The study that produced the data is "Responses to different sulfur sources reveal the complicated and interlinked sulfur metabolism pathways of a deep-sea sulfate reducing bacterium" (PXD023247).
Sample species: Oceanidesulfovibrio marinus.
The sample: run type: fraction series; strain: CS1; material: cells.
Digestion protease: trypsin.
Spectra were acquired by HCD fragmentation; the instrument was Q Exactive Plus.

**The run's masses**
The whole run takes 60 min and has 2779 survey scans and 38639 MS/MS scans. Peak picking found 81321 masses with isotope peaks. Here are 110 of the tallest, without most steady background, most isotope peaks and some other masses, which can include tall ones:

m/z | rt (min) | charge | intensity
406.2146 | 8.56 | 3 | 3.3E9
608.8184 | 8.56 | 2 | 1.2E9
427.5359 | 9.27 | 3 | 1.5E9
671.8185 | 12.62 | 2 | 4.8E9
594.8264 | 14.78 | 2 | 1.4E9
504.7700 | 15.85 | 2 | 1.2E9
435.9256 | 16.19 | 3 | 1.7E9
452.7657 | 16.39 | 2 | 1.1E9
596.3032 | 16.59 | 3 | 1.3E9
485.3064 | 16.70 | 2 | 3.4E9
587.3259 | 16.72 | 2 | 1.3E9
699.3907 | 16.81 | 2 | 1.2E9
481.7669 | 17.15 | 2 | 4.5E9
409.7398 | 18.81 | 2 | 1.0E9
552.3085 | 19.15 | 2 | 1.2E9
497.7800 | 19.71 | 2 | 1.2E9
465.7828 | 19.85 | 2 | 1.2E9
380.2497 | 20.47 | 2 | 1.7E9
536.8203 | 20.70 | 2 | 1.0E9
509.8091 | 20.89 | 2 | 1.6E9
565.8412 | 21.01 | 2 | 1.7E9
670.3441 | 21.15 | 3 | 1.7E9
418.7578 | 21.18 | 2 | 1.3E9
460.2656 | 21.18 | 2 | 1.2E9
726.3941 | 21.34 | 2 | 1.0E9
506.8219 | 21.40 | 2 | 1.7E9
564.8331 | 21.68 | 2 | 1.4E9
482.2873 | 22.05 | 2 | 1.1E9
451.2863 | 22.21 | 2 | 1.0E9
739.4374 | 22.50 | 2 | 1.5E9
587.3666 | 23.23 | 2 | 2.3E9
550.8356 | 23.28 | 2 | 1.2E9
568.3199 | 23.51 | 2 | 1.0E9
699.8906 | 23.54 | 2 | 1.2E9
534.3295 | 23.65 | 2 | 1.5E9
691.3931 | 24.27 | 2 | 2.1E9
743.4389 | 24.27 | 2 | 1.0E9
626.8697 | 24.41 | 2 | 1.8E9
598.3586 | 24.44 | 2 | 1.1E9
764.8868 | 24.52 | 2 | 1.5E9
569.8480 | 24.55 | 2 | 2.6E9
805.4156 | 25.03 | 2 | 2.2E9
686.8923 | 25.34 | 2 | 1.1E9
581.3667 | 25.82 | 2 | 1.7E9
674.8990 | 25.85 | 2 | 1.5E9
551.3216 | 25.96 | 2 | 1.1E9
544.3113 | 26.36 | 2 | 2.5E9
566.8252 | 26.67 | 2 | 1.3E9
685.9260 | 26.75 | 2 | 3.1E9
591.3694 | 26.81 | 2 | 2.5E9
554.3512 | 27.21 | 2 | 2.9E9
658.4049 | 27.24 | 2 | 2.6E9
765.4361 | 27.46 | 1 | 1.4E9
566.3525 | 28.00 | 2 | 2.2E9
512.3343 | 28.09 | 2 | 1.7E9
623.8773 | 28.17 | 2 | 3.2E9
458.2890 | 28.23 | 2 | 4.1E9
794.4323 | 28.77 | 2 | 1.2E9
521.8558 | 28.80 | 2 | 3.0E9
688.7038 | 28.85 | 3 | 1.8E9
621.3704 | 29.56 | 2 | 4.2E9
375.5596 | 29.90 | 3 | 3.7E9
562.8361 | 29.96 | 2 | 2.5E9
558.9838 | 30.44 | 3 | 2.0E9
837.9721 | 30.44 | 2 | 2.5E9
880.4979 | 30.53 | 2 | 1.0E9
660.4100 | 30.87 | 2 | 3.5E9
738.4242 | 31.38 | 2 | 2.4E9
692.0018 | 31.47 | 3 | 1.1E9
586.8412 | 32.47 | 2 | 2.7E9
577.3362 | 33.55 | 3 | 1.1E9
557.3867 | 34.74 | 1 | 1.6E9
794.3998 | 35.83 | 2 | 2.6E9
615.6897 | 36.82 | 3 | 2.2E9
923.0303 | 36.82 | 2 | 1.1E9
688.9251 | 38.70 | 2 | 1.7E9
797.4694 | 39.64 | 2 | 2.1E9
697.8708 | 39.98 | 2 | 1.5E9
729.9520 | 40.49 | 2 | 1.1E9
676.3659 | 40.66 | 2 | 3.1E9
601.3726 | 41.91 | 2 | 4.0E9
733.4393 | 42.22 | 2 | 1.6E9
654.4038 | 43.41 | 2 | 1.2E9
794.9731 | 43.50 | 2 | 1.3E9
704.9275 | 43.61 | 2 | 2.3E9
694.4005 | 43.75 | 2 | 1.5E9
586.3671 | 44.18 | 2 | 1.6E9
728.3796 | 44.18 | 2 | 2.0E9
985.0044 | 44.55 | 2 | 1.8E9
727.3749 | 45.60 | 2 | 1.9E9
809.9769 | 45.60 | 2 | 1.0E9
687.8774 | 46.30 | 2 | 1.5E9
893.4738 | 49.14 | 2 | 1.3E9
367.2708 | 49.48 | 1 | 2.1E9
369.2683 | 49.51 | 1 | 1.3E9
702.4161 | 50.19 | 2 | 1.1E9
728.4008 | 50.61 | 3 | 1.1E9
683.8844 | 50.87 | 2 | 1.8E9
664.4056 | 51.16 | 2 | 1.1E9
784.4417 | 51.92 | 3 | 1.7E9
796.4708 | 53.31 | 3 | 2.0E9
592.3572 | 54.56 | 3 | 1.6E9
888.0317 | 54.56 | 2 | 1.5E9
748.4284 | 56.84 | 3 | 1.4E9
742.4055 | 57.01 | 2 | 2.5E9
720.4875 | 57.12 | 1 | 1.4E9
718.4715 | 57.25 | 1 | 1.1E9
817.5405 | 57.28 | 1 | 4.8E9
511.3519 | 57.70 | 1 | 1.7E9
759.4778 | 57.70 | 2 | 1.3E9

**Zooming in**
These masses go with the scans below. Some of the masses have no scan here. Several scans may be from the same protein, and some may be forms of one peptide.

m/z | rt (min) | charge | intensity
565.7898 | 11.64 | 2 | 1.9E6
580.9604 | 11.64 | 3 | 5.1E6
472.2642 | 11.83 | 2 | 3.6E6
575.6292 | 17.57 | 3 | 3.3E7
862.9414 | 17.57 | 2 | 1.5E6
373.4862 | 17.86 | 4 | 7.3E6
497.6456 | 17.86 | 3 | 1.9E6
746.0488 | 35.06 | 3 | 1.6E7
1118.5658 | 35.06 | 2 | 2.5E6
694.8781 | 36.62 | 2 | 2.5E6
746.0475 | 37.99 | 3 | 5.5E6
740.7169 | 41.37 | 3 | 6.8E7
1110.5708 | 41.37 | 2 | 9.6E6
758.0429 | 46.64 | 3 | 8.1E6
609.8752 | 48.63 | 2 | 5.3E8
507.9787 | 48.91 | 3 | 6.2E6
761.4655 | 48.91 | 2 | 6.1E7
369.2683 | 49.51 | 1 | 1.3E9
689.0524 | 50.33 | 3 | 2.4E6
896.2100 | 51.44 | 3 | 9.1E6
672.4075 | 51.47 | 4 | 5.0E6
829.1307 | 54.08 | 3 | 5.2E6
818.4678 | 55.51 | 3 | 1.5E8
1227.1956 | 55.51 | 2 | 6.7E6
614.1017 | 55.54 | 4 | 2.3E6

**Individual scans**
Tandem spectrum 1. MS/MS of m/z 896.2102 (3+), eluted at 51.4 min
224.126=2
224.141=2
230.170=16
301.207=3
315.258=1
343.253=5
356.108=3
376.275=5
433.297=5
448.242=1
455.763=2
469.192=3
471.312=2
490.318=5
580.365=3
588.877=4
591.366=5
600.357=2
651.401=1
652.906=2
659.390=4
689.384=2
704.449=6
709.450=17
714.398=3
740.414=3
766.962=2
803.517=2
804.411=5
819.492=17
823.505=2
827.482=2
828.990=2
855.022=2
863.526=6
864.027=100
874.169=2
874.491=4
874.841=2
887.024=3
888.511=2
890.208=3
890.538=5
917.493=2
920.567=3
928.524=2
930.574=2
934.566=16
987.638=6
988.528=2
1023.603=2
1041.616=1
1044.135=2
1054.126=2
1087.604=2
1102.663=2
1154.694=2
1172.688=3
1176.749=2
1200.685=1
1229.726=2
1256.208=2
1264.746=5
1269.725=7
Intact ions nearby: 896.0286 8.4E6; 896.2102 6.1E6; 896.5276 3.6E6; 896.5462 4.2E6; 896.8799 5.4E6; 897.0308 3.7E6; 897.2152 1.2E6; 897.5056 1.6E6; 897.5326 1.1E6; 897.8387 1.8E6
Fragment ions:
y1: 376.275
y2: 433.297
y3: 580.365
y4: 651.401
y6: 819.492
y7: 1176.749
y7^2: 588.877
y8^2: 652.906
y9^2: 709.450
y10^2: 766.962
y11^2: 823.505
y13^2: 930.574
y15^2: 1044.135
y18^2: 1172.688
b1: 343.253
b3: 471.312
b4: 600.357
b5: 714.398
b6: 827.482
b7: 928.524
b8: 1041.616
b9: 1154.694
b10: 1269.725
b13^2: 934.566
b16^2: 1054.126
b8-18: 1023.603
a1: 315.258
parent-18^3: 890.208
parent-17^3: 890.538
intact tag: 230.170
Possible sequences:
1. [TMT6plex]-LGAENITLIDIQK[TMT6plex]PAAFGK[TMT6plex] (prob. 99%)
From: 4Fe-4S dicluster domain-containing protein (E8L03_08560, A0ABX6NFQ7)
Likely interfering peptide: [TMT6plex]-AM[Oxidation]LQDIAVLTGGK[TMT6plex], 2+, precursor 896.03. Ions: b2 448.242, y3 490.318, y4 591.366, b4 689.384, y5 704.449, y6 803.517, b5 804.411, b6 917.493, y8 987.638, b7 988.528, b8 1087.604, y9 1102.663, b9 1200.685

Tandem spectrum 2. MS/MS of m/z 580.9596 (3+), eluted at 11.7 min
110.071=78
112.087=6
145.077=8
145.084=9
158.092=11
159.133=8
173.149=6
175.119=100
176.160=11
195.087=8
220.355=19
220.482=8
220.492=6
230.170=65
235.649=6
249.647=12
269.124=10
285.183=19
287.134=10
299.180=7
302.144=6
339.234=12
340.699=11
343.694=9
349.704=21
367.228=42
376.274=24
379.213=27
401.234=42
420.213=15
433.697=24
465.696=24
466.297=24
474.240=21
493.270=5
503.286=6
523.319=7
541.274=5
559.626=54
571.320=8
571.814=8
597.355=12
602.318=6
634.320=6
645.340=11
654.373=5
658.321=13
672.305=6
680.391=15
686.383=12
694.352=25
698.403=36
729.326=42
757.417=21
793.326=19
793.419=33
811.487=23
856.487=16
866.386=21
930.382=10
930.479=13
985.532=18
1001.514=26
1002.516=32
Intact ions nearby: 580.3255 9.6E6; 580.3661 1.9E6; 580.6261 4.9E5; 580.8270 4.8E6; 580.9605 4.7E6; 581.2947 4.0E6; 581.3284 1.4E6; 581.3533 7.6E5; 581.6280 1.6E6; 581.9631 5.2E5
Fragment ions:
y1: 175.119
y4: 474.240
y7: 793.326
y8: 930.382
y8^2: 465.696
b2: 401.234
b4: 597.355
b5: 698.403
b6: 811.487
b8^2: 503.286
b10^2: 634.320
y1-17: 158.092
y6-64: 672.305
y7-64: 729.326
y8-64: 866.386
y8-64^2: 433.697
b5-18: 680.391
parent-64^3: 559.626
immonium H: 110.071
immonium R-17: 112.087
intact tag: 230.170
Possible sequences:
1. [TMT6plex]-GNPVTIHGM[Oxidation]DNGQR (prob. 99%)
From: 4Fe-4S dicluster domain-containing protein (E8L03_08560, A0ABX6NFQ7)

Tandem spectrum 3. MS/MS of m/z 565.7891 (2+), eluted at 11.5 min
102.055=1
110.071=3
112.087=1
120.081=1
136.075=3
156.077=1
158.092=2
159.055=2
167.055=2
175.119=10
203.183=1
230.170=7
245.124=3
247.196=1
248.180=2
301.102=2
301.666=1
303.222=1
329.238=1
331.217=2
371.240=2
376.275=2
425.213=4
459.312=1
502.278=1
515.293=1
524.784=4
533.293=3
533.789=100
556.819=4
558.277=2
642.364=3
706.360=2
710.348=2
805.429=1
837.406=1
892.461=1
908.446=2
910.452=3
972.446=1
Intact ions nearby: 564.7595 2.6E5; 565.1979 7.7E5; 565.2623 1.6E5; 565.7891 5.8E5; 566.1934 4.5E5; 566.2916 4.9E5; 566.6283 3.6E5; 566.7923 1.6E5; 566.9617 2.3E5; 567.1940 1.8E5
Fragment ions:
y1: 175.119
y3: 425.213
b1: 331.217
b4: 706.360
y1-17: 158.092
y2-17: 245.124
b4-64: 642.364
b5-64: 805.429
b6-64: 892.461
a1: 303.222
parent-64^2: 533.789
immonium E: 102.055
immonium R-17: 112.087
immonium Y: 136.075
intact tag: 230.170
Possible sequences:
1. [TMT6plex]-TM[Oxidation]VEYSR (prob. 90%)
From: 4Fe-4S dicluster domain-containing protein (E8L03_08560, A0ABX6NFQ7)

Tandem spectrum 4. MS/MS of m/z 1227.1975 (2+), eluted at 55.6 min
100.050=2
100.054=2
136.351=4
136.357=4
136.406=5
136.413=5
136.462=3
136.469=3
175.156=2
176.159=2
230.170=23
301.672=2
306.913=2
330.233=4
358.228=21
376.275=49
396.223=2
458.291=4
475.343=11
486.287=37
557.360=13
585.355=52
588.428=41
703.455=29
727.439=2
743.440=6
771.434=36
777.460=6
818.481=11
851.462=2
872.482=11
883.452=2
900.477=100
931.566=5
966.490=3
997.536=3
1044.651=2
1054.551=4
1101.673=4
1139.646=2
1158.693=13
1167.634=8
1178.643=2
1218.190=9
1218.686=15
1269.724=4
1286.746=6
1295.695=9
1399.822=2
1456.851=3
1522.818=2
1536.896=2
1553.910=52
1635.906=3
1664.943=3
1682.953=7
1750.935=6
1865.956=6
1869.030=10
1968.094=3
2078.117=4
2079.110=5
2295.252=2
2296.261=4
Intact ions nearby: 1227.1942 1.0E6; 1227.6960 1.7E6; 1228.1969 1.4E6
Fragment ions:
y1: 376.275
y2: 475.343
y3: 588.428
y4: 703.455
y5: 818.481
y6: 931.566
y7: 1044.651
y8: 1101.673
y9: 1158.693
y10: 1286.746
y11: 1399.822
y12: 1456.851
y13: 1553.910
y13^2: 777.460
y14: 1682.953
y15: 1869.030
y16: 1968.094
b1: 358.228
b2: 486.287
b3: 585.355
b4: 771.434
b5: 900.477
b6: 997.536
b7: 1054.551
b8: 1167.634
b9: 1295.695
b12: 1522.818
b13: 1635.906
b14: 1750.935
b15: 1865.956
b17: 2078.117
y10-17: 1269.724
y13-17: 1536.896
y14-18: 1664.943
b5-17: 883.452
a1: 330.233
a2: 458.291
a3: 557.360
a4: 743.440
a5: 872.482
a8: 1139.646
parent-18^2: 1218.190
parent-17^2: 1218.686
internal PGLQ: 396.223
intact tag: 230.170
b17 isotope: 2079.110
Possible sequences:
1. [TMT6plex]-QQVWEPGLQGGLIDDLVK[TMT6plex] (prob. 99%)
From: 4Fe-4S dicluster domain-containing protein (E8L03_08560, A0ABX6NFQ7)

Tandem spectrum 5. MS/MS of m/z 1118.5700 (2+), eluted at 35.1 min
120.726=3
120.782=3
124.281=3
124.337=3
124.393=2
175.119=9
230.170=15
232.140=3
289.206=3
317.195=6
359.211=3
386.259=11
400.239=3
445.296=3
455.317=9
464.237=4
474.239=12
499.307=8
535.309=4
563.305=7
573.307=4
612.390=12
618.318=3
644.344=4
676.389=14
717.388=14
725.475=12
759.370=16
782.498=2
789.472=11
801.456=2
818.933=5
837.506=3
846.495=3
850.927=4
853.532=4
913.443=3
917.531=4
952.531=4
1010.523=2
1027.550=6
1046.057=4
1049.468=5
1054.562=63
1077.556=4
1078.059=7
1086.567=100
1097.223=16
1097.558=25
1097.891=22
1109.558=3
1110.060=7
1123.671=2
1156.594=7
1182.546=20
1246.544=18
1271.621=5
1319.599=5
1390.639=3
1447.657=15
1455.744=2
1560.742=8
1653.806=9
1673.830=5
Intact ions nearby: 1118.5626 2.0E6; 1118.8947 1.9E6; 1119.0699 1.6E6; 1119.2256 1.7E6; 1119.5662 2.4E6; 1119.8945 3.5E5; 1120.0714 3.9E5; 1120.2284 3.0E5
Fragment ions:
y1: 175.119
y3: 317.195
y6: 618.318
y7: 717.388
y10: 1049.468
y13: 1319.599
y14: 1390.639
y15: 1447.657
y16: 1560.742
y17: 1673.830
b2: 464.237
b3: 563.305
b4: 676.389
b5: 789.472
b6: 846.495
b7: 917.531
b2-64: 400.239
b3-64: 499.307
b4-64: 612.390
b5-64: 725.475
b6-64: 782.498
b7-64: 853.532
b10-64: 1123.671
b13-64: 1455.744
a1: 289.206
a3: 535.309
parent-64^2: 1086.567
parent-18^2: 1109.558
parent-17^2: 1110.060
intact tag: 230.170
Possible sequences:
1. [TMT6plex]-SM[Oxidation]VIIGAGNVGC[Carbamidomethyl]DVATEAAR (prob. 99%)
From: 4Fe-4S dicluster domain-containing protein (E8L03_08560, A0ABX6NFQ7)

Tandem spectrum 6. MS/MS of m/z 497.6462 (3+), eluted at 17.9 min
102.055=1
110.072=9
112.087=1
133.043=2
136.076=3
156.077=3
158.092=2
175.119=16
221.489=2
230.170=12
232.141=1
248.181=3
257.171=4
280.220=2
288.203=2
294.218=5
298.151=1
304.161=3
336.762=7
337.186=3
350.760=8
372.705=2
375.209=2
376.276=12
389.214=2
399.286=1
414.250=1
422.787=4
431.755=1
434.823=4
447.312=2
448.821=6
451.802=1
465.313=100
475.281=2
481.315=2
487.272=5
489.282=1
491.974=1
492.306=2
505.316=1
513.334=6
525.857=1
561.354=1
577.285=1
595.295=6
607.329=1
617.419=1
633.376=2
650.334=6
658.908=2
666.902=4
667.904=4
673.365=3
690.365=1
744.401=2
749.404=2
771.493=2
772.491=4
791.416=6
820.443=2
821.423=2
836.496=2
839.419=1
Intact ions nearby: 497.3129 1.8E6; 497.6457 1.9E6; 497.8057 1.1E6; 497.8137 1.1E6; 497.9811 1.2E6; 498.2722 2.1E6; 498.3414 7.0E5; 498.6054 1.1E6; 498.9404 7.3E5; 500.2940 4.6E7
Fragment ions:
y1: 175.119
y2: 304.161
y5: 595.295
y5^2: 298.151
y7: 791.416
b1^2: 294.218
b2^2: 350.760
b3^2: 399.286
b4^2: 448.821
b6^2: 525.857
b8^2: 658.908
y1-17: 158.092
y5-18: 577.285
parent-17^3: 491.974
immonium E: 102.055
immonium H: 110.072
immonium R-17: 112.087
intact tag: 230.170
parent-17^3 isotope: 492.306
Possible sequences:
1. [TMT6plex]-K[TMT6plex]IPVPGHER (prob. 99%)
From: 4Fe-4S dicluster domain-containing protein (E8L03_08560, A0ABX6NFQ7)

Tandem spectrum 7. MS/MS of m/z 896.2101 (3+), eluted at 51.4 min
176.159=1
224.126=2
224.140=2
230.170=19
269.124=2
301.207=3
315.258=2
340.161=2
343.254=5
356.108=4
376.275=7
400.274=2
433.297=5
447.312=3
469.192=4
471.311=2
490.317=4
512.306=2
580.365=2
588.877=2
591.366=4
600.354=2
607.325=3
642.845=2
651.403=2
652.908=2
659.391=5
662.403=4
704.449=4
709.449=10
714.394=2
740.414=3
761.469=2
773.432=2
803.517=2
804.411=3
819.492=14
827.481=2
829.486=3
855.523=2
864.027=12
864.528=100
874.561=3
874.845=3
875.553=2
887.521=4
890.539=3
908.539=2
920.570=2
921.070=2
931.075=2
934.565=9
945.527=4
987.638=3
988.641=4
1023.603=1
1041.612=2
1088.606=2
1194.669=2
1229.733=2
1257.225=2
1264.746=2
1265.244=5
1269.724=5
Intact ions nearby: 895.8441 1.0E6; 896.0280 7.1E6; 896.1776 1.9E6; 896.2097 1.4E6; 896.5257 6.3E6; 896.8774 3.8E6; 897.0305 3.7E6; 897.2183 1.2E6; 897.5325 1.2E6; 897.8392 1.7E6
Same precursor as scan 1 and at about the same time. Shared peaks include that scan's y1, y2, y3, y4, y6, y7^2, y8^2 and y9^2.
Fragment ions:
y1: 376.275
y2: 433.297
y3: 580.365
y4: 651.403
y6: 819.492
y7^2: 588.877
y8^2: 652.908
y9^2: 709.449
b1: 343.254
b2: 400.274
b3: 471.311
b4: 600.354
b5: 714.394
b6: 827.481
b8: 1041.612
b10: 1269.724
b13^2: 934.565
b8-18: 1023.603
a1: 315.258
parent-17^3: 890.539
intact tag: 230.170
Possible sequences:
1. [TMT6plex]-LGAENITLIDIQK[TMT6plex]PAAFGK[TMT6plex] (prob. 99%)
From: 4Fe-4S dicluster domain-containing protein (E8L03_08560, A0ABX6NFQ7)
Likely interfering peptide: [TMT6plex]-AM[Oxidation]LQDIAVLTGGK[TMT6plex], 2+, precursor 896.03. Ions: y3 490.317, y4 591.366, y5 704.449, y6 803.517, b5 804.411, y8 987.638

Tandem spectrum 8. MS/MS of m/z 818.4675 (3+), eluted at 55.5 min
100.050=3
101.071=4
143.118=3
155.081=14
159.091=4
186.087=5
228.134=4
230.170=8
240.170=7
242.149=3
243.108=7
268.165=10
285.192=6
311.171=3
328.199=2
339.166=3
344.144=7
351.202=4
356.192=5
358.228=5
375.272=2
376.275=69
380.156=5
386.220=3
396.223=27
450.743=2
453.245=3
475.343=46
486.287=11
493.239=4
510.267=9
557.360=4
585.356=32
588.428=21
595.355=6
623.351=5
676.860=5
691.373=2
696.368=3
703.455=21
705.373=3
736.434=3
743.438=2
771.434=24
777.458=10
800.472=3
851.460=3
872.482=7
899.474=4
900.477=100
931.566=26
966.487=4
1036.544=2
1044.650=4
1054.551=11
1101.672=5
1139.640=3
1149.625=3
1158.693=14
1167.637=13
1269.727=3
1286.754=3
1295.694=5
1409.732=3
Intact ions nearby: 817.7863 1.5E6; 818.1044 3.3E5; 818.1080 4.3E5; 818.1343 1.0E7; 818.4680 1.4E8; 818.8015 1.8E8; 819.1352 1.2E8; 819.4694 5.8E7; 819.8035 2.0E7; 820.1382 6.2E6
Same neutral mass as scan 4, at another charge and at about the same time. The peaks in common include that scan's y3, y4, y6, y7, y8, y9, y10 and y13^2.
Fragment ions:
y1: 376.275
y2: 475.343
y3: 588.428
y4: 703.455
y6: 931.566
y7: 1044.650
y8: 1101.672
y9: 1158.693
y10: 1286.754
y13^2: 777.458
b1: 358.228
b2: 486.287
b3: 585.356
b4: 771.434
b5: 900.477
b7: 1054.551
b8: 1167.637
b9: 1295.694
b11: 1409.732
y5-18: 800.472
y10-17: 1269.727
b7-18: 1036.544
b8-18: 1149.625
a3: 557.360
a4: 743.438
a5: 872.482
a8: 1139.640
internal PG: 155.081
internal QG: 186.087
internal QV: 228.134
internal LQ: 242.149
internal QGG: 243.108
internal PGL: 268.165
internal IDD: 344.144
internal GLQG: 356.192
internal PGLQ: 396.223
internal PGLQG: 453.245
internal PGLQGG: 510.267
immonium Q: 101.071
immonium W: 159.091
intact tag: 230.170
Possible sequences:
1. [TMT6plex]-QQVWEPGLQGGLIDDLVK[TMT6plex] (prob. 99%)
From: 4Fe-4S dicluster domain-containing protein (E8L03_08560, A0ABX6NFQ7)

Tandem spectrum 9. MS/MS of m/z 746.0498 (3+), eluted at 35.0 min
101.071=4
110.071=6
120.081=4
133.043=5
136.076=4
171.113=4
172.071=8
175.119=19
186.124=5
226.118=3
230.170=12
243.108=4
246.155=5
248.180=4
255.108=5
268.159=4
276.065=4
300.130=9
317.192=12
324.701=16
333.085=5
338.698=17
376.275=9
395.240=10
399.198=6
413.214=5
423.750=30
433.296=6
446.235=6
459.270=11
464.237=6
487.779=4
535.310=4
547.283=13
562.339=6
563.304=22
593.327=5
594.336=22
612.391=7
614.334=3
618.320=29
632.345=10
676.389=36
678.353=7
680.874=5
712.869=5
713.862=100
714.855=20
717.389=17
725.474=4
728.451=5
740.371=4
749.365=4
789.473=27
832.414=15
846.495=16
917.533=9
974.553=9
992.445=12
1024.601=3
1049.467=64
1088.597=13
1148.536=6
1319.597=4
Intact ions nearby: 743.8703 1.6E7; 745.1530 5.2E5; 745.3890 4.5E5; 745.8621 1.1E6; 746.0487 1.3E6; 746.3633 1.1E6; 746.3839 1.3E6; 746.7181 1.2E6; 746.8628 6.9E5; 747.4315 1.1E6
The same neutral mass as scan 5, at another charge and at about the same time. The peaks in common include scan 5's b6, b7, y1, y3, y6, y7, y10 and y13.
Fragment ions:
y1: 175.119
y2: 246.155
y3: 317.192
y4: 446.235
y5: 547.283
y6: 618.320
y7: 717.389
y8: 832.414
y9: 992.445
y10: 1049.467
y11: 1148.536
y13: 1319.597
b2: 464.237
b3: 563.304
b4: 676.389
b5: 789.473
b6: 846.495
b7: 917.533
b8: 974.553
b9: 1088.597
b4-64: 612.391
b5-64: 725.474
b9-64: 1024.601
a3: 535.310
parent-17^3: 740.371
internal IG: 171.113
internal GN: 172.071
internal AGN: 243.108
internal C[Carbamidomethyl]D: 276.065
internal GAGN: 300.130
internal GC[Carbamidomethyl]D: 333.085
immonium C(cam): 133.043
intact tag: 230.170
Possible sequences:
1. [TMT6plex]-SM[Oxidation]VIIGAGNVGC[Carbamidomethyl]DVATEAAR (prob. 99%)
From: 4Fe-4S dicluster domain-containing protein (E8L03_08560, A0ABX6NFQ7)

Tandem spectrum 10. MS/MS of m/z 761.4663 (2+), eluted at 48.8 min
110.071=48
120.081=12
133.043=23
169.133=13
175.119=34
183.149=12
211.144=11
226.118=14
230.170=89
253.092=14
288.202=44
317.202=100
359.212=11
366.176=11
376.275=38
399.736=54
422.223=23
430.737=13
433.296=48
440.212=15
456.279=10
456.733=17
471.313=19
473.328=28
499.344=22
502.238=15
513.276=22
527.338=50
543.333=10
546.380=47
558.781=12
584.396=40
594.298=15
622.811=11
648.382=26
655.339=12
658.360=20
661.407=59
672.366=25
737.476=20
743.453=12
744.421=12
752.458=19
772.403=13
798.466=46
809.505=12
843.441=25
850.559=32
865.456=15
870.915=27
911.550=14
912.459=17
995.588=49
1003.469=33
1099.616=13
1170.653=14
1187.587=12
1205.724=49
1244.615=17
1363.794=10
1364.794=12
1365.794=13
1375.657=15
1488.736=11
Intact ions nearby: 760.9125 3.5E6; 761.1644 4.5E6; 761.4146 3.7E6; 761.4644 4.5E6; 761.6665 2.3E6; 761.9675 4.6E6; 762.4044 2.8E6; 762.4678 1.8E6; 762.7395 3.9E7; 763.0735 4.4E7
Fragment ions:
y1: 175.119
y2: 288.202
y6: 672.366
y9: 995.588
y11: 1205.724
b1: 317.202
b3: 527.338
b5: 737.476
b6: 850.559
y6-17: 655.339
a3: 499.344
parent-18^2: 752.458
intact tag: 230.170
Possible sequences:
1. [TMT6plex]-SPIPLIPTGELR (prob. 99%)
From: 4Fe-4S dicluster domain-containing protein (E8L03_08560, A0ABX6NFQ7)

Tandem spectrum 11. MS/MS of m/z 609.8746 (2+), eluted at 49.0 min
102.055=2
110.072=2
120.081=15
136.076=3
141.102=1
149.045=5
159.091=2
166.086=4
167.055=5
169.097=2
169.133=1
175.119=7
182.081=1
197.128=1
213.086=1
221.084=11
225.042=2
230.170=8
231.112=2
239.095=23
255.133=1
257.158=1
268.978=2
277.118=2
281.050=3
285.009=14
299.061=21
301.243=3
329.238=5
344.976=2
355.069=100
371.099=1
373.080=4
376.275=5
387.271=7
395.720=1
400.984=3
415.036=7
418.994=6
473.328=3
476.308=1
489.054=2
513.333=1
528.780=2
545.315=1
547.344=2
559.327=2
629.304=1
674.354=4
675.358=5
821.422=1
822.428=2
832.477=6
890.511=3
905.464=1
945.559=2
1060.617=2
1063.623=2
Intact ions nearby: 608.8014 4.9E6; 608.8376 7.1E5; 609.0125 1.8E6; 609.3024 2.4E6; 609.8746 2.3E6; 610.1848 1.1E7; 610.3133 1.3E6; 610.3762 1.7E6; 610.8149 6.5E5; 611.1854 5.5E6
Fragment ions:
y1: 175.119
y3: 387.271
y5: 559.327
y8: 890.511
b1: 329.238
b2: 476.308
b3: 547.344
b6: 832.477
b7: 945.559
y2-17: 257.158
a1: 301.243
immonium F: 120.081
intact tag: 230.170
Possible sequences:
1. [TMT6plex]-VFAIGDIVR (prob. 80%)
2. anything else (prob. 20%)
From: 4Fe-4S dicluster domain-containing protein (E8L03_08560, A0ABX6NFQ7), if the peptide is right

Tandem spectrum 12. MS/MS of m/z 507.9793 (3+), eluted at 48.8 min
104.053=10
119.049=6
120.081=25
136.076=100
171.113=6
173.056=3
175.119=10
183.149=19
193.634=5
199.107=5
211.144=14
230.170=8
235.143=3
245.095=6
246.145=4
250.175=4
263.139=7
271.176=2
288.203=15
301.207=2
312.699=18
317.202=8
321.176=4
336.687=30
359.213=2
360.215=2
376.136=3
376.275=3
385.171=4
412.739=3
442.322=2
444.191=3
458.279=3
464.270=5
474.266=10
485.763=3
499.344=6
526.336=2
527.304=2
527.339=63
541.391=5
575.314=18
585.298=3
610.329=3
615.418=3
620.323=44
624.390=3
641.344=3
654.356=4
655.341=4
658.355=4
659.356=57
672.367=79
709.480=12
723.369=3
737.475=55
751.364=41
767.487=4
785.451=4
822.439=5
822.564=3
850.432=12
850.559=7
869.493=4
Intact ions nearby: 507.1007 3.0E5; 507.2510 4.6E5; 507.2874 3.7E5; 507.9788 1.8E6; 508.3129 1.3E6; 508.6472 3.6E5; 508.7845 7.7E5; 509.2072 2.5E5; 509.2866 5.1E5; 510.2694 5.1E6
The same neutral mass as scan 10, in a different charge state and at about the same time. The peaks in common include that scan's b1, b3, b5, b6, y1, y2 and y6.
Fragment ions:
y1: 175.119
y2: 288.203
y4: 474.266
y5: 575.314
y6: 672.367
y6^2: 336.687
y7: 785.451
b1: 317.202
b3: 527.339
b4: 624.390
b5: 737.475
b6: 850.559
y2-17: 271.176
y6-18: 654.356
y6-17: 655.341
a3: 499.344
a5: 709.480
a6: 822.564
internal PTGE: 385.171
intact tag: 230.170
Possible sequences:
1. [TMT6plex]-SPIPLIPTGELR (prob. 99%)
From: 4Fe-4S dicluster domain-containing protein (E8L03_08560, A0ABX6NFQ7)

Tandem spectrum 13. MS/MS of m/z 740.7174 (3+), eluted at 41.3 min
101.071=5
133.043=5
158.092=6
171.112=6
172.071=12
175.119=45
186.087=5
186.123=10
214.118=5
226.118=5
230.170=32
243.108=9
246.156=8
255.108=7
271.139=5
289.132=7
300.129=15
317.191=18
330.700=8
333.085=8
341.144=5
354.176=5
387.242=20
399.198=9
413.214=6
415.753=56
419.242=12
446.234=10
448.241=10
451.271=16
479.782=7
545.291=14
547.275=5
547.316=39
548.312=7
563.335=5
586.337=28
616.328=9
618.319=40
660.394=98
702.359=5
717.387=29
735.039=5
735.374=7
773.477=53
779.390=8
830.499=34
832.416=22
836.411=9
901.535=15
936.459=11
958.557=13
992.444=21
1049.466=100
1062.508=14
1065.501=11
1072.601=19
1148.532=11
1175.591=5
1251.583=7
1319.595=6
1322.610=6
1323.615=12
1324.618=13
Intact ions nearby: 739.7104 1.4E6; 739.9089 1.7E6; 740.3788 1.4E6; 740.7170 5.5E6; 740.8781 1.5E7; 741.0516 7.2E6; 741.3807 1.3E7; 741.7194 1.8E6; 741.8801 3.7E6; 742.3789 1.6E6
Compared with scan 5, the neutral mass is about 16.00 Da lighter. The peaks in common include scan 5's y1, y3, y6, y7, y10 and y13. Shifted by that mass: scan 5's b2 to 448.241, b4 to 660.394, b5 to 773.477, b6 to 830.499, b7 to 901.535.
Fragment ions:
y1: 175.119
y2: 246.156
y3: 317.191
y4: 446.234
y6: 618.319
y7: 717.387
y8: 832.416
y9: 992.444
y10: 1049.466
y11: 1148.532
y13: 1319.595
b2: 448.241
b4: 660.394
b5: 773.477
b6: 830.499
b7: 901.535
b8: 958.557
b9: 1072.601
y1-17: 158.092
parent-17^3: 735.039
internal IG: 171.112
internal GN: 172.071
internal GAG: 186.087
internal NV-28: 186.123
internal NV: 214.118
internal AGN: 243.108
internal GNV: 271.139
internal GAGN: 300.129
internal GC[Carbamidomethyl]D: 333.085
immonium C(cam): 133.043
intact tag: 230.170
parent-17^3 isotope: 735.374
Possible sequences:
1. [TMT6plex]-SMVIIGAGNVGC[Carbamidomethyl]DVATEAAR (prob. 99%)
From: 4Fe-4S dicluster domain-containing protein (E8L03_08560, A0ABX6NFQ7)
Likely interfering peptide: [TMT6plex]-WEAYGPELMR, 2+, precursor 740.88. Ions: y3 419.242, b2 545.291, b3 616.328, y6 702.359, b4 779.390, b5 836.411, y8 936.459, b7 1062.508, y9 1065.501, b8 1175.591

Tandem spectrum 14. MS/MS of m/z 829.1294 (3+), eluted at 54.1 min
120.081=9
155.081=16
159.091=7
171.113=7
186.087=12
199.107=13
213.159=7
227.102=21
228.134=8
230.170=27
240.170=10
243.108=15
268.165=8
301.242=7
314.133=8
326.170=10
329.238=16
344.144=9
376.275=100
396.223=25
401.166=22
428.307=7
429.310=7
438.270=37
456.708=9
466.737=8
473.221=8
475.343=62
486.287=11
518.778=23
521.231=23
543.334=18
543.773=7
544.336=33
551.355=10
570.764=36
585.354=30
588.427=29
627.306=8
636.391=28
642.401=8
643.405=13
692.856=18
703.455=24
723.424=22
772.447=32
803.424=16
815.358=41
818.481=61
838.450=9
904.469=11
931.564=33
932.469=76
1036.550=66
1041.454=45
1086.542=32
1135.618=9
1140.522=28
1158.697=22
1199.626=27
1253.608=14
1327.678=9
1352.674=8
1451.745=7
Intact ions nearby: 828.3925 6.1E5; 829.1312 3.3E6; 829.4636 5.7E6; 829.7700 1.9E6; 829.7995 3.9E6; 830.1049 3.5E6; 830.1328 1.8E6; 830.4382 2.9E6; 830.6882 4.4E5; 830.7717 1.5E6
Against scan 8, the neutral mass is about 31.99 Da heavier. Recurring here: scan 8's b2, b3, y1, y2, y3, y4, y6 and y9. Shifted by that mass: that scan's b4 to 803.424, b5 to 932.469, b7 to 1086.542, b8 to 1199.626, b9 to 1327.678.
Fragment ions:
y1: 376.275
y2: 475.343
y3: 588.427
y4: 703.455
y5: 818.481
y6: 931.564
y9: 1158.697
b2: 486.287
b3: 585.354
b4: 803.424
b5: 932.469
b7: 1086.542
b8: 1199.626
b9: 1327.678
a5: 904.469
internal GGL: 228.134
internal QGG: 243.108
internal PGL: 268.165
internal IDD: 344.144
internal PGLQ: 396.223
immonium W: 159.091
intact tag: 230.170
Possible sequences:
1. [TMT6plex]-QQVW[Dioxidation]EPGLQGGLIDDLVK[TMT6plex] (prob. 90%)
From: 4Fe-4S dicluster domain-containing protein (E8L03_08560, A0ABX6NFQ7)

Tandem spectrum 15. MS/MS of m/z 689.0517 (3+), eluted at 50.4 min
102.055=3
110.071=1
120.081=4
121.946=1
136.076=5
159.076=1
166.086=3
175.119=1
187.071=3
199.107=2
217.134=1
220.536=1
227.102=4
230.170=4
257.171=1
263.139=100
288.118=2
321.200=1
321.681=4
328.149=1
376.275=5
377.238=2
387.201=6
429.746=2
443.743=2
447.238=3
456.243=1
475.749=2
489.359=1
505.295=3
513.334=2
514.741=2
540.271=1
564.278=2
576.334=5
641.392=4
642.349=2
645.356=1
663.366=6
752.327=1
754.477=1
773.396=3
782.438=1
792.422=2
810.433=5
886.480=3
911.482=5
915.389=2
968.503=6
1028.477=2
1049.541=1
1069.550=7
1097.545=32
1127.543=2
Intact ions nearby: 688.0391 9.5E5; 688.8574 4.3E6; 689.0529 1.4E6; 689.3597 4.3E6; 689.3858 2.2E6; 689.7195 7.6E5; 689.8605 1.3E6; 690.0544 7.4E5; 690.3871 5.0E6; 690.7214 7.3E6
Fragment ions:
y1: 376.275
y2: 513.334
y2^2: 257.171
y4: 641.392
y4^2: 321.200
y5: 754.477
b4: 752.327
b5: 915.389
b6: 1028.477
b7: 1127.543
immonium E: 102.055
immonium H: 110.071
immonium Y: 136.076
intact tag: 230.170
Possible sequences:
1. [TMT6plex]-DEYDYLVLAIGAHK[TMT6plex] (prob. 90%)
From: 4Fe-4S dicluster domain-containing protein (E8L03_08560, A0ABX6NFQ7)

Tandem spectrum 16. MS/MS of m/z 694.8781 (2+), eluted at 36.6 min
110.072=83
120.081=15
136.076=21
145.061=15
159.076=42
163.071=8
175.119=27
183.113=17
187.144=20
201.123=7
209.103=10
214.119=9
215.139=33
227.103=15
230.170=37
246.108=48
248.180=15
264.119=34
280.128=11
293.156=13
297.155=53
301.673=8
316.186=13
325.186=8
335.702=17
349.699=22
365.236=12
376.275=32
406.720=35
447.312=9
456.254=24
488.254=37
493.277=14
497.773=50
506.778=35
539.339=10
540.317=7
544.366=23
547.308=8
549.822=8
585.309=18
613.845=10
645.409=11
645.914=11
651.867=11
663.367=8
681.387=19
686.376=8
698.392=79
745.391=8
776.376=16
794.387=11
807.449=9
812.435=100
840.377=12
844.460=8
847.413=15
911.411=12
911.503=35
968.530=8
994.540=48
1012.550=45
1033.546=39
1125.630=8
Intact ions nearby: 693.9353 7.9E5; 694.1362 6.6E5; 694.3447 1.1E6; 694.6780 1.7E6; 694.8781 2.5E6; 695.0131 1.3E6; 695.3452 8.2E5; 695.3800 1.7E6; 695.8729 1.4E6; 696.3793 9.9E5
Fragment ions:
y2: 163.071
y3: 264.119
b2: 488.254
b3: 585.309
b4: 698.392
b5: 812.435
b6: 911.503
b7: 1012.550
b8: 1125.630
y2-18: 145.061
y3-18: 246.108
b7-18: 994.540
internal TIT: 316.186
internal PIN: 325.186
intact tag: 230.170
Possible sequences:
1. [TMT6plex]-EEPINVTITGS (prob. 99%)
From: 4Fe-4S dicluster domain-containing protein (E8L03_08560, A0ABX6NFQ7)

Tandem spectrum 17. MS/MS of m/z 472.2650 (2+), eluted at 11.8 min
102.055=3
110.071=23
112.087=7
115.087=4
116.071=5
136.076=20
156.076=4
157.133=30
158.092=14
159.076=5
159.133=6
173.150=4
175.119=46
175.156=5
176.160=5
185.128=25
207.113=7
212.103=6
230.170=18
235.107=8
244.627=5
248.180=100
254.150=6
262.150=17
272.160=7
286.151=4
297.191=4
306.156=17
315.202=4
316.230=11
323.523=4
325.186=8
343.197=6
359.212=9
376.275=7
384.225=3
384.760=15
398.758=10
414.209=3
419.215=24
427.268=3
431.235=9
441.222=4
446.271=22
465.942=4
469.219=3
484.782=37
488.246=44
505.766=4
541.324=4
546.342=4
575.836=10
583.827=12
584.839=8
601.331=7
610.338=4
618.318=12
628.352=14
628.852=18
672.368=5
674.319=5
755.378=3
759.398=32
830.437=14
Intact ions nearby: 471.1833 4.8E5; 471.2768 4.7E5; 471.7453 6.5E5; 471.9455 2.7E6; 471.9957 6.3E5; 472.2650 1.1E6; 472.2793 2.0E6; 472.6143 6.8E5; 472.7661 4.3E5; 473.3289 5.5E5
Fragment ions:
y1: 175.119
y2: 262.150
y4: 488.246
y4^2: 244.627
y5: 601.331
y6: 672.368
y7: 759.398
y8: 830.437
b2: 185.128
b3: 272.160
b4: 343.197
y1-17: 158.092
b3-18: 254.150
b4-18: 325.186
a2: 157.133
a4: 315.202
immonium E: 102.055
immonium R-17: 112.087
Possible sequences:
1. IASAIPESR (prob. 99%)
From: 4Fe-4S dicluster domain-containing protein (E8L03_08560, A0ABX6NFQ7)

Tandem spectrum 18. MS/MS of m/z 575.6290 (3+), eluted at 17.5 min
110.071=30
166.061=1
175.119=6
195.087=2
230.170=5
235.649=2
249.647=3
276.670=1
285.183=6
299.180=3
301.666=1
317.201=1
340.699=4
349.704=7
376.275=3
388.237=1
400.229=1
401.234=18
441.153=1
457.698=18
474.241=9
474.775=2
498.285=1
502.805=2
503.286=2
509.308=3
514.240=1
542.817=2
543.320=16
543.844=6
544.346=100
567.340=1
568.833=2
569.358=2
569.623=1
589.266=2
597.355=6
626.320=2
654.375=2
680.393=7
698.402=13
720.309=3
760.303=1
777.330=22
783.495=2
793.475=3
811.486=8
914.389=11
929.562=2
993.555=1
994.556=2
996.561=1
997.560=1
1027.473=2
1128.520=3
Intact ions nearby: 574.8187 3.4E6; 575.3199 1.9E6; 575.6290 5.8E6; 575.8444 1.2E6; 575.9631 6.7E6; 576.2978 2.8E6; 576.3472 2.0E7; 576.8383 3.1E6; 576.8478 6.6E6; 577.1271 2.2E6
Compared with scan 2, this peptide measures about 15.99 Da lighter. Recurring here: scan 2's b2, b4, b5, b6, b8^2, y1 and y4. Moved by the same mass, divided by the ion's charge: scan 2's b10^2 to 626.320, y7 to 777.330, y8 to 914.389, y8^2 to 457.698.
Fragment ions:
y1: 175.119
y4: 474.241
y5: 589.266
y6: 720.309
y7: 777.330
y8: 914.389
y8^2: 457.698
y9: 1027.473
y9^2: 514.240
y10: 1128.520
b2: 401.234
b3: 498.285
b4: 597.355
b5: 698.402
b6: 811.486
b7^2: 474.775
b8^2: 503.286
b10^2: 626.320
y7-17: 760.303
b5-18: 680.393
b6-18: 793.475
a4: 569.358
a6: 783.495
parent-18^3: 569.623
internal HG: 195.087
internal HGMD: 441.153
immonium H: 110.071
intact tag: 230.170
Possible sequences:
1. [TMT6plex]-GNPVTIHGMDNGQR (prob. 99%)
From: 4Fe-4S dicluster domain-containing protein (E8L03_08560, A0ABX6NFQ7)

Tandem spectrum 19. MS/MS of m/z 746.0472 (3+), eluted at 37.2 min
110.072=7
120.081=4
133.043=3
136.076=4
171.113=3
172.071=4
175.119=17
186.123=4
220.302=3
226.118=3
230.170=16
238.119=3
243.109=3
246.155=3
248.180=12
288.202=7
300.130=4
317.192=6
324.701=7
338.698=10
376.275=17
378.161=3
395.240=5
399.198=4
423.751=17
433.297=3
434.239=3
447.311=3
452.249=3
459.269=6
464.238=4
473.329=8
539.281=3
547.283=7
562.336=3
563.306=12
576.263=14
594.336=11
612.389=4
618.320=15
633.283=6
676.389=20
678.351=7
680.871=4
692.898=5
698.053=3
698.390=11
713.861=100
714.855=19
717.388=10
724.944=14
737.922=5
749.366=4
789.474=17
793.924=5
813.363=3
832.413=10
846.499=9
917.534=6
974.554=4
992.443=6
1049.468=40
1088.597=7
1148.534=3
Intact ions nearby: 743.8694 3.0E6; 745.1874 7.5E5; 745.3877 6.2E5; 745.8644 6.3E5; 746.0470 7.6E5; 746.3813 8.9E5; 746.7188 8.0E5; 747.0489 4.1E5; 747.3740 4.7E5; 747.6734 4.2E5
The same neutral mass as scan 5, in a different charge state, but 2 min later. Recurring here: scan 5's b5, b6, b7, y1, y3, y6, y7 and y10.
Fragment ions:
y1: 175.119
y2: 246.155
y3: 317.192
y5: 547.283
y6: 618.320
y7: 717.388
y8: 832.413
y9: 992.443
y10: 1049.468
y11: 1148.534
b2: 464.238
b3: 563.306
b4: 676.389
b5: 789.474
b6: 846.499
b7: 917.534
b8: 974.554
b9: 1088.597
b4-64: 612.389
internal AGN: 243.109
internal GAGN: 300.130
immonium C(cam): 133.043
intact tag: 230.170
Possible sequences:
1. [TMT6plex]-SM[Oxidation]VIIGAGNVGC[Carbamidomethyl]DVATEAAR (prob. 99%)
From: 4Fe-4S dicluster domain-containing protein (E8L03_08560, A0ABX6NFQ7)

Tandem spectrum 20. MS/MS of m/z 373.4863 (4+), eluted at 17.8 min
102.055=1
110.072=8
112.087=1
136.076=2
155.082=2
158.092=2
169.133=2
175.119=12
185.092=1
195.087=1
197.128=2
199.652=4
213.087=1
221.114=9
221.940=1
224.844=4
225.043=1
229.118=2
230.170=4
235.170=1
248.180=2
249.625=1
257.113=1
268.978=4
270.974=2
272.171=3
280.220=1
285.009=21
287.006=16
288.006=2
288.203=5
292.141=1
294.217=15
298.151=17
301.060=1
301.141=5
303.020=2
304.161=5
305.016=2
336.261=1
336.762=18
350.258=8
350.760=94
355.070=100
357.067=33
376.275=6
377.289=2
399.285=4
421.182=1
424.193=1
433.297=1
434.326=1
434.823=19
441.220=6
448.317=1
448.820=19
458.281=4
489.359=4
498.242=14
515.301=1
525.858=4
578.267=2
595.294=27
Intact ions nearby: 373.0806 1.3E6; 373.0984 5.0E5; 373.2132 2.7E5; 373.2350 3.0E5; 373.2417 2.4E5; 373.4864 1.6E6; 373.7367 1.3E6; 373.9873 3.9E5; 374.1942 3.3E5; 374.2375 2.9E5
Same neutral mass as scan 6, at another charge and at about the same time. Shared peaks include scan 6's b2^2, b3^2, b4^2, b6^2, y1, y2, y5 and y5^2.
Fragment ions:
y1: 175.119
y2: 304.161
y3: 441.220
y3^2: 221.114
y4: 498.242
y4^2: 249.625
y5: 595.294
y5^2: 298.151
b1^2: 294.217
b2^2: 350.760
b3^2: 399.285
b4^2: 448.820
b6^2: 525.858
y1-17: 158.092
y3-17: 424.193
y5-17: 578.267
internal PG: 155.082
internal PV-28: 169.133
internal GH: 195.087
internal PV: 197.128
internal PGH: 292.141
internal PGHE: 421.182
immonium E: 102.055
immonium H: 110.072
immonium R-17: 112.087
intact tag: 230.170
Possible sequences:
1. [TMT6plex]-K[TMT6plex]IPVPGHER (prob. 99%)
From: 4Fe-4S dicluster domain-containing protein (E8L03_08560, A0ABX6NFQ7)

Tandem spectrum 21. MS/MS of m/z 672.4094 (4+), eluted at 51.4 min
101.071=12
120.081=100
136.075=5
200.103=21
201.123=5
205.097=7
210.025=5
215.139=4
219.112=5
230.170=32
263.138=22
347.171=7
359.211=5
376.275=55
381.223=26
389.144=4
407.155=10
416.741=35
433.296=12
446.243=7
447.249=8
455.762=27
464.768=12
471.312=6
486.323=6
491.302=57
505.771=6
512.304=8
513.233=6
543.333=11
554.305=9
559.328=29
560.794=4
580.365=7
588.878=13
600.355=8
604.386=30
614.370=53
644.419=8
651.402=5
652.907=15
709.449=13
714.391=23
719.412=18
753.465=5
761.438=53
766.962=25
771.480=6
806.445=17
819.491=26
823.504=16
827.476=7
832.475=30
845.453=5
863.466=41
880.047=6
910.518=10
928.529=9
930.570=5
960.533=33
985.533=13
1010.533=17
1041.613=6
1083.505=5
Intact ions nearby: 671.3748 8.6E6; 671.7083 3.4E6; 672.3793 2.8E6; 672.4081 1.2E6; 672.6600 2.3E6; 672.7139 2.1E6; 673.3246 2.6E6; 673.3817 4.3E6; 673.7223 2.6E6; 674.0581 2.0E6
Same neutral mass as scan 7, in a different charge state and at about the same time. Shared peaks include scan 7's y1, y2, y3, y4, y6, y7^2, y8^2 and y9^2.
Fragment ions:
y1: 376.275
y2: 433.296
y3: 580.365
y4: 651.402
y6: 819.491
y7^2: 588.878
y8^2: 652.907
y9^2: 709.449
y10^2: 766.962
y11^2: 823.504
y12^2: 880.047
y13^2: 930.570
b3: 471.312
b4: 600.355
b5: 714.391
b6: 827.476
b7: 928.529
b8: 1041.613
b7-18: 910.518
internal AAFG: 347.171
immonium Q: 101.071
immonium F: 120.081
intact tag: 230.170
Possible sequences:
1. [TMT6plex]-LGAENITLIDIQK[TMT6plex]PAAFGK[TMT6plex] (prob. 99%)
From: 4Fe-4S dicluster domain-containing protein (E8L03_08560, A0ABX6NFQ7)

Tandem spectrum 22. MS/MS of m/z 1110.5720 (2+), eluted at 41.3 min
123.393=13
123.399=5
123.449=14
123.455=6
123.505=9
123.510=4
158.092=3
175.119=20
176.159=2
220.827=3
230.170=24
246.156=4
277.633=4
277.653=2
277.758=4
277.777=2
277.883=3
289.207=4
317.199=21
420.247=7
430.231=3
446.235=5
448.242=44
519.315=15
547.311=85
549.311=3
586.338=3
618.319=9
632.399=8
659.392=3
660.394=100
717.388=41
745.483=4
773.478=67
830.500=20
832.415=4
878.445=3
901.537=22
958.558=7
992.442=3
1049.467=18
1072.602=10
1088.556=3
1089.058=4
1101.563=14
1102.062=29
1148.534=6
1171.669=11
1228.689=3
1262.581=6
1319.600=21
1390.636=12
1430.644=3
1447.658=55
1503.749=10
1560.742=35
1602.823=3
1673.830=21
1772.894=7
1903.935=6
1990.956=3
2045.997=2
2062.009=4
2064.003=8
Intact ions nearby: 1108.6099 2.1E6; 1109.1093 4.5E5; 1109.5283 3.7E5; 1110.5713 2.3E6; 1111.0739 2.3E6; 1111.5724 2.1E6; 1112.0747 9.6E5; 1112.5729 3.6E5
Same neutral mass as scan 13, in a different charge state and at about the same time. Recurring here: scan 13's y4, y6, y7, y8, y9, y10, y11 and y13.
Fragment ions:
y1: 175.119
y2: 246.156
y4: 446.235
y6: 618.319
y7: 717.388
y8: 832.415
y9: 992.442
y10: 1049.467
y11: 1148.534
y12: 1262.581
y13: 1319.600
y14: 1390.636
y15: 1447.658
y16: 1560.742
y18: 1772.894
b1: 317.199
b2: 448.242
b3: 547.311
b4: 660.394
b5: 773.478
b6: 830.500
b7: 901.537
b8: 958.558
b9: 1072.602
b10: 1171.669
b11: 1228.689
b13: 1503.749
b14: 1602.823
b17: 1903.935
y1-17: 158.092
y15-17: 1430.644
y18-17^2: 878.445
b2-18: 430.231
a1: 289.207
a2: 420.247
a3: 519.315
a4: 632.399
a5: 745.483
parent-18^2: 1101.563
parent-17^2: 1102.062
intact tag: 230.170
Possible sequences:
1. [TMT6plex]-SMVIIGAGNVGC[Carbamidomethyl]DVATEAAR (prob. 99%)
From: 4Fe-4S dicluster domain-containing protein (E8L03_08560, A0ABX6NFQ7)

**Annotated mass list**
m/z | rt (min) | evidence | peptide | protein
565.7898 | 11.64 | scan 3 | [TMT6plex]-TM[Oxidation]VEYSR | 4Fe-4S dicluster domain-containing protein (A0ABX6NFQ7)
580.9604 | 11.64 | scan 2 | [TMT6plex]-GNPVTIHGM[Oxidation]DNGQR | 4Fe-4S dicluster domain-containing protein (A0ABX6NFQ7)
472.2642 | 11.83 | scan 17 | IASAIPESR | 4Fe-4S dicluster domain-containing protein (A0ABX6NFQ7)
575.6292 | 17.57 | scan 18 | [TMT6plex]-GNPVTIHGMDNGQR | 4Fe-4S dicluster domain-containing protein (A0ABX6NFQ7)
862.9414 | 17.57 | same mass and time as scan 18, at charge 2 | [TMT6plex]-GNPVTIHGMDNGQR | 4Fe-4S dicluster domain-containing protein (A0ABX6NFQ7)
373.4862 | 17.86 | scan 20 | [TMT6plex]-K[TMT6plex]IPVPGHER | 4Fe-4S dicluster domain-containing protein (A0ABX6NFQ7)
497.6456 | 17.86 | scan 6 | [TMT6plex]-K[TMT6plex]IPVPGHER | 4Fe-4S dicluster domain-containing protein (A0ABX6NFQ7)
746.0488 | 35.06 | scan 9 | [TMT6plex]-SM[Oxidation]VIIGAGNVGC[Carbamidomethyl]DVATEAAR | 4Fe-4S dicluster domain-containing protein (A0ABX6NFQ7)
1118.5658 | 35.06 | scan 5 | [TMT6plex]-SM[Oxidation]VIIGAGNVGC[Carbamidomethyl]DVATEAAR | 4Fe-4S dicluster domain-containing protein (A0ABX6NFQ7)
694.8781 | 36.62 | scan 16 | [TMT6plex]-EEPINVTITGS | 4Fe-4S dicluster domain-containing protein (A0ABX6NFQ7)
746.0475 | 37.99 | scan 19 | [TMT6plex]-SM[Oxidation]VIIGAGNVGC[Carbamidomethyl]DVATEAAR | 4Fe-4S dicluster domain-containing protein (A0ABX6NFQ7)
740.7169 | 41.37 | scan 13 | [TMT6plex]-SMVIIGAGNVGC[Carbamidomethyl]DVATEAAR | 4Fe-4S dicluster domain-containing protein (A0ABX6NFQ7)
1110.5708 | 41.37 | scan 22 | [TMT6plex]-SMVIIGAGNVGC[Carbamidomethyl]DVATEAAR | 4Fe-4S dicluster domain-containing protein (A0ABX6NFQ7)
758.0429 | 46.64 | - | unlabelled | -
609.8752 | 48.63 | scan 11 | [TMT6plex]-VFAIGDIVR (uncertain) | 4Fe-4S dicluster domain-containing protein (A0ABX6NFQ7), if the peptide is right
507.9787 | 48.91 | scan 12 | [TMT6plex]-SPIPLIPTGELR | 4Fe-4S dicluster domain-containing protein (A0ABX6NFQ7)
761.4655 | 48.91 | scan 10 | [TMT6plex]-SPIPLIPTGELR | 4Fe-4S dicluster domain-containing protein (A0ABX6NFQ7)
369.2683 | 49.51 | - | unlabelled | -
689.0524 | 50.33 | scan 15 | [TMT6plex]-DEYDYLVLAIGAHK[TMT6plex] | 4Fe-4S dicluster domain-containing protein (A0ABX6NFQ7)
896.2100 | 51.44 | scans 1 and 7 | [TMT6plex]-LGAENITLIDIQK[TMT6plex]PAAFGK[TMT6plex] | 4Fe-4S dicluster domain-containing protein (A0ABX6NFQ7)
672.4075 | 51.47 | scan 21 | [TMT6plex]-LGAENITLIDIQK[TMT6plex]PAAFGK[TMT6plex] | 4Fe-4S dicluster domain-containing protein (A0ABX6NFQ7)
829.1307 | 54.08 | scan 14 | [TMT6plex]-QQVW[Dioxidation]EPGLQGGLIDDLVK[TMT6plex] | 4Fe-4S dicluster domain-containing protein (A0ABX6NFQ7)
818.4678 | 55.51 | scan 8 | [TMT6plex]-QQVWEPGLQGGLIDDLVK[TMT6plex] | 4Fe-4S dicluster domain-containing protein (A0ABX6NFQ7)
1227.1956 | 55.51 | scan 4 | [TMT6plex]-QQVWEPGLQGGLIDDLVK[TMT6plex] | 4Fe-4S dicluster domain-containing protein (A0ABX6NFQ7)
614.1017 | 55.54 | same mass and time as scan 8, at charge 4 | [TMT6plex]-QQVWEPGLQGGLIDDLVK[TMT6plex] | 4Fe-4S dicluster domain-containing protein (A0ABX6NFQ7)

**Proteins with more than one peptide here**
- Scans 1, 2, 3, 4, 5, 6, 7, 8, 9, 10, 12, 13, 14, 15, 16, 17, 18, 19, 20, 21 and 22: 10 peptides of 4Fe-4S dicluster domain-containing protein (E8L03_08560, A0ABX6NFQ7). These scans cover residues 2-15, 55-65, 266-283, 287-298, 436-444, 480-493, 496-504, 525-563 and 680-686 of its 773 residues. Scan 11 may belong here too.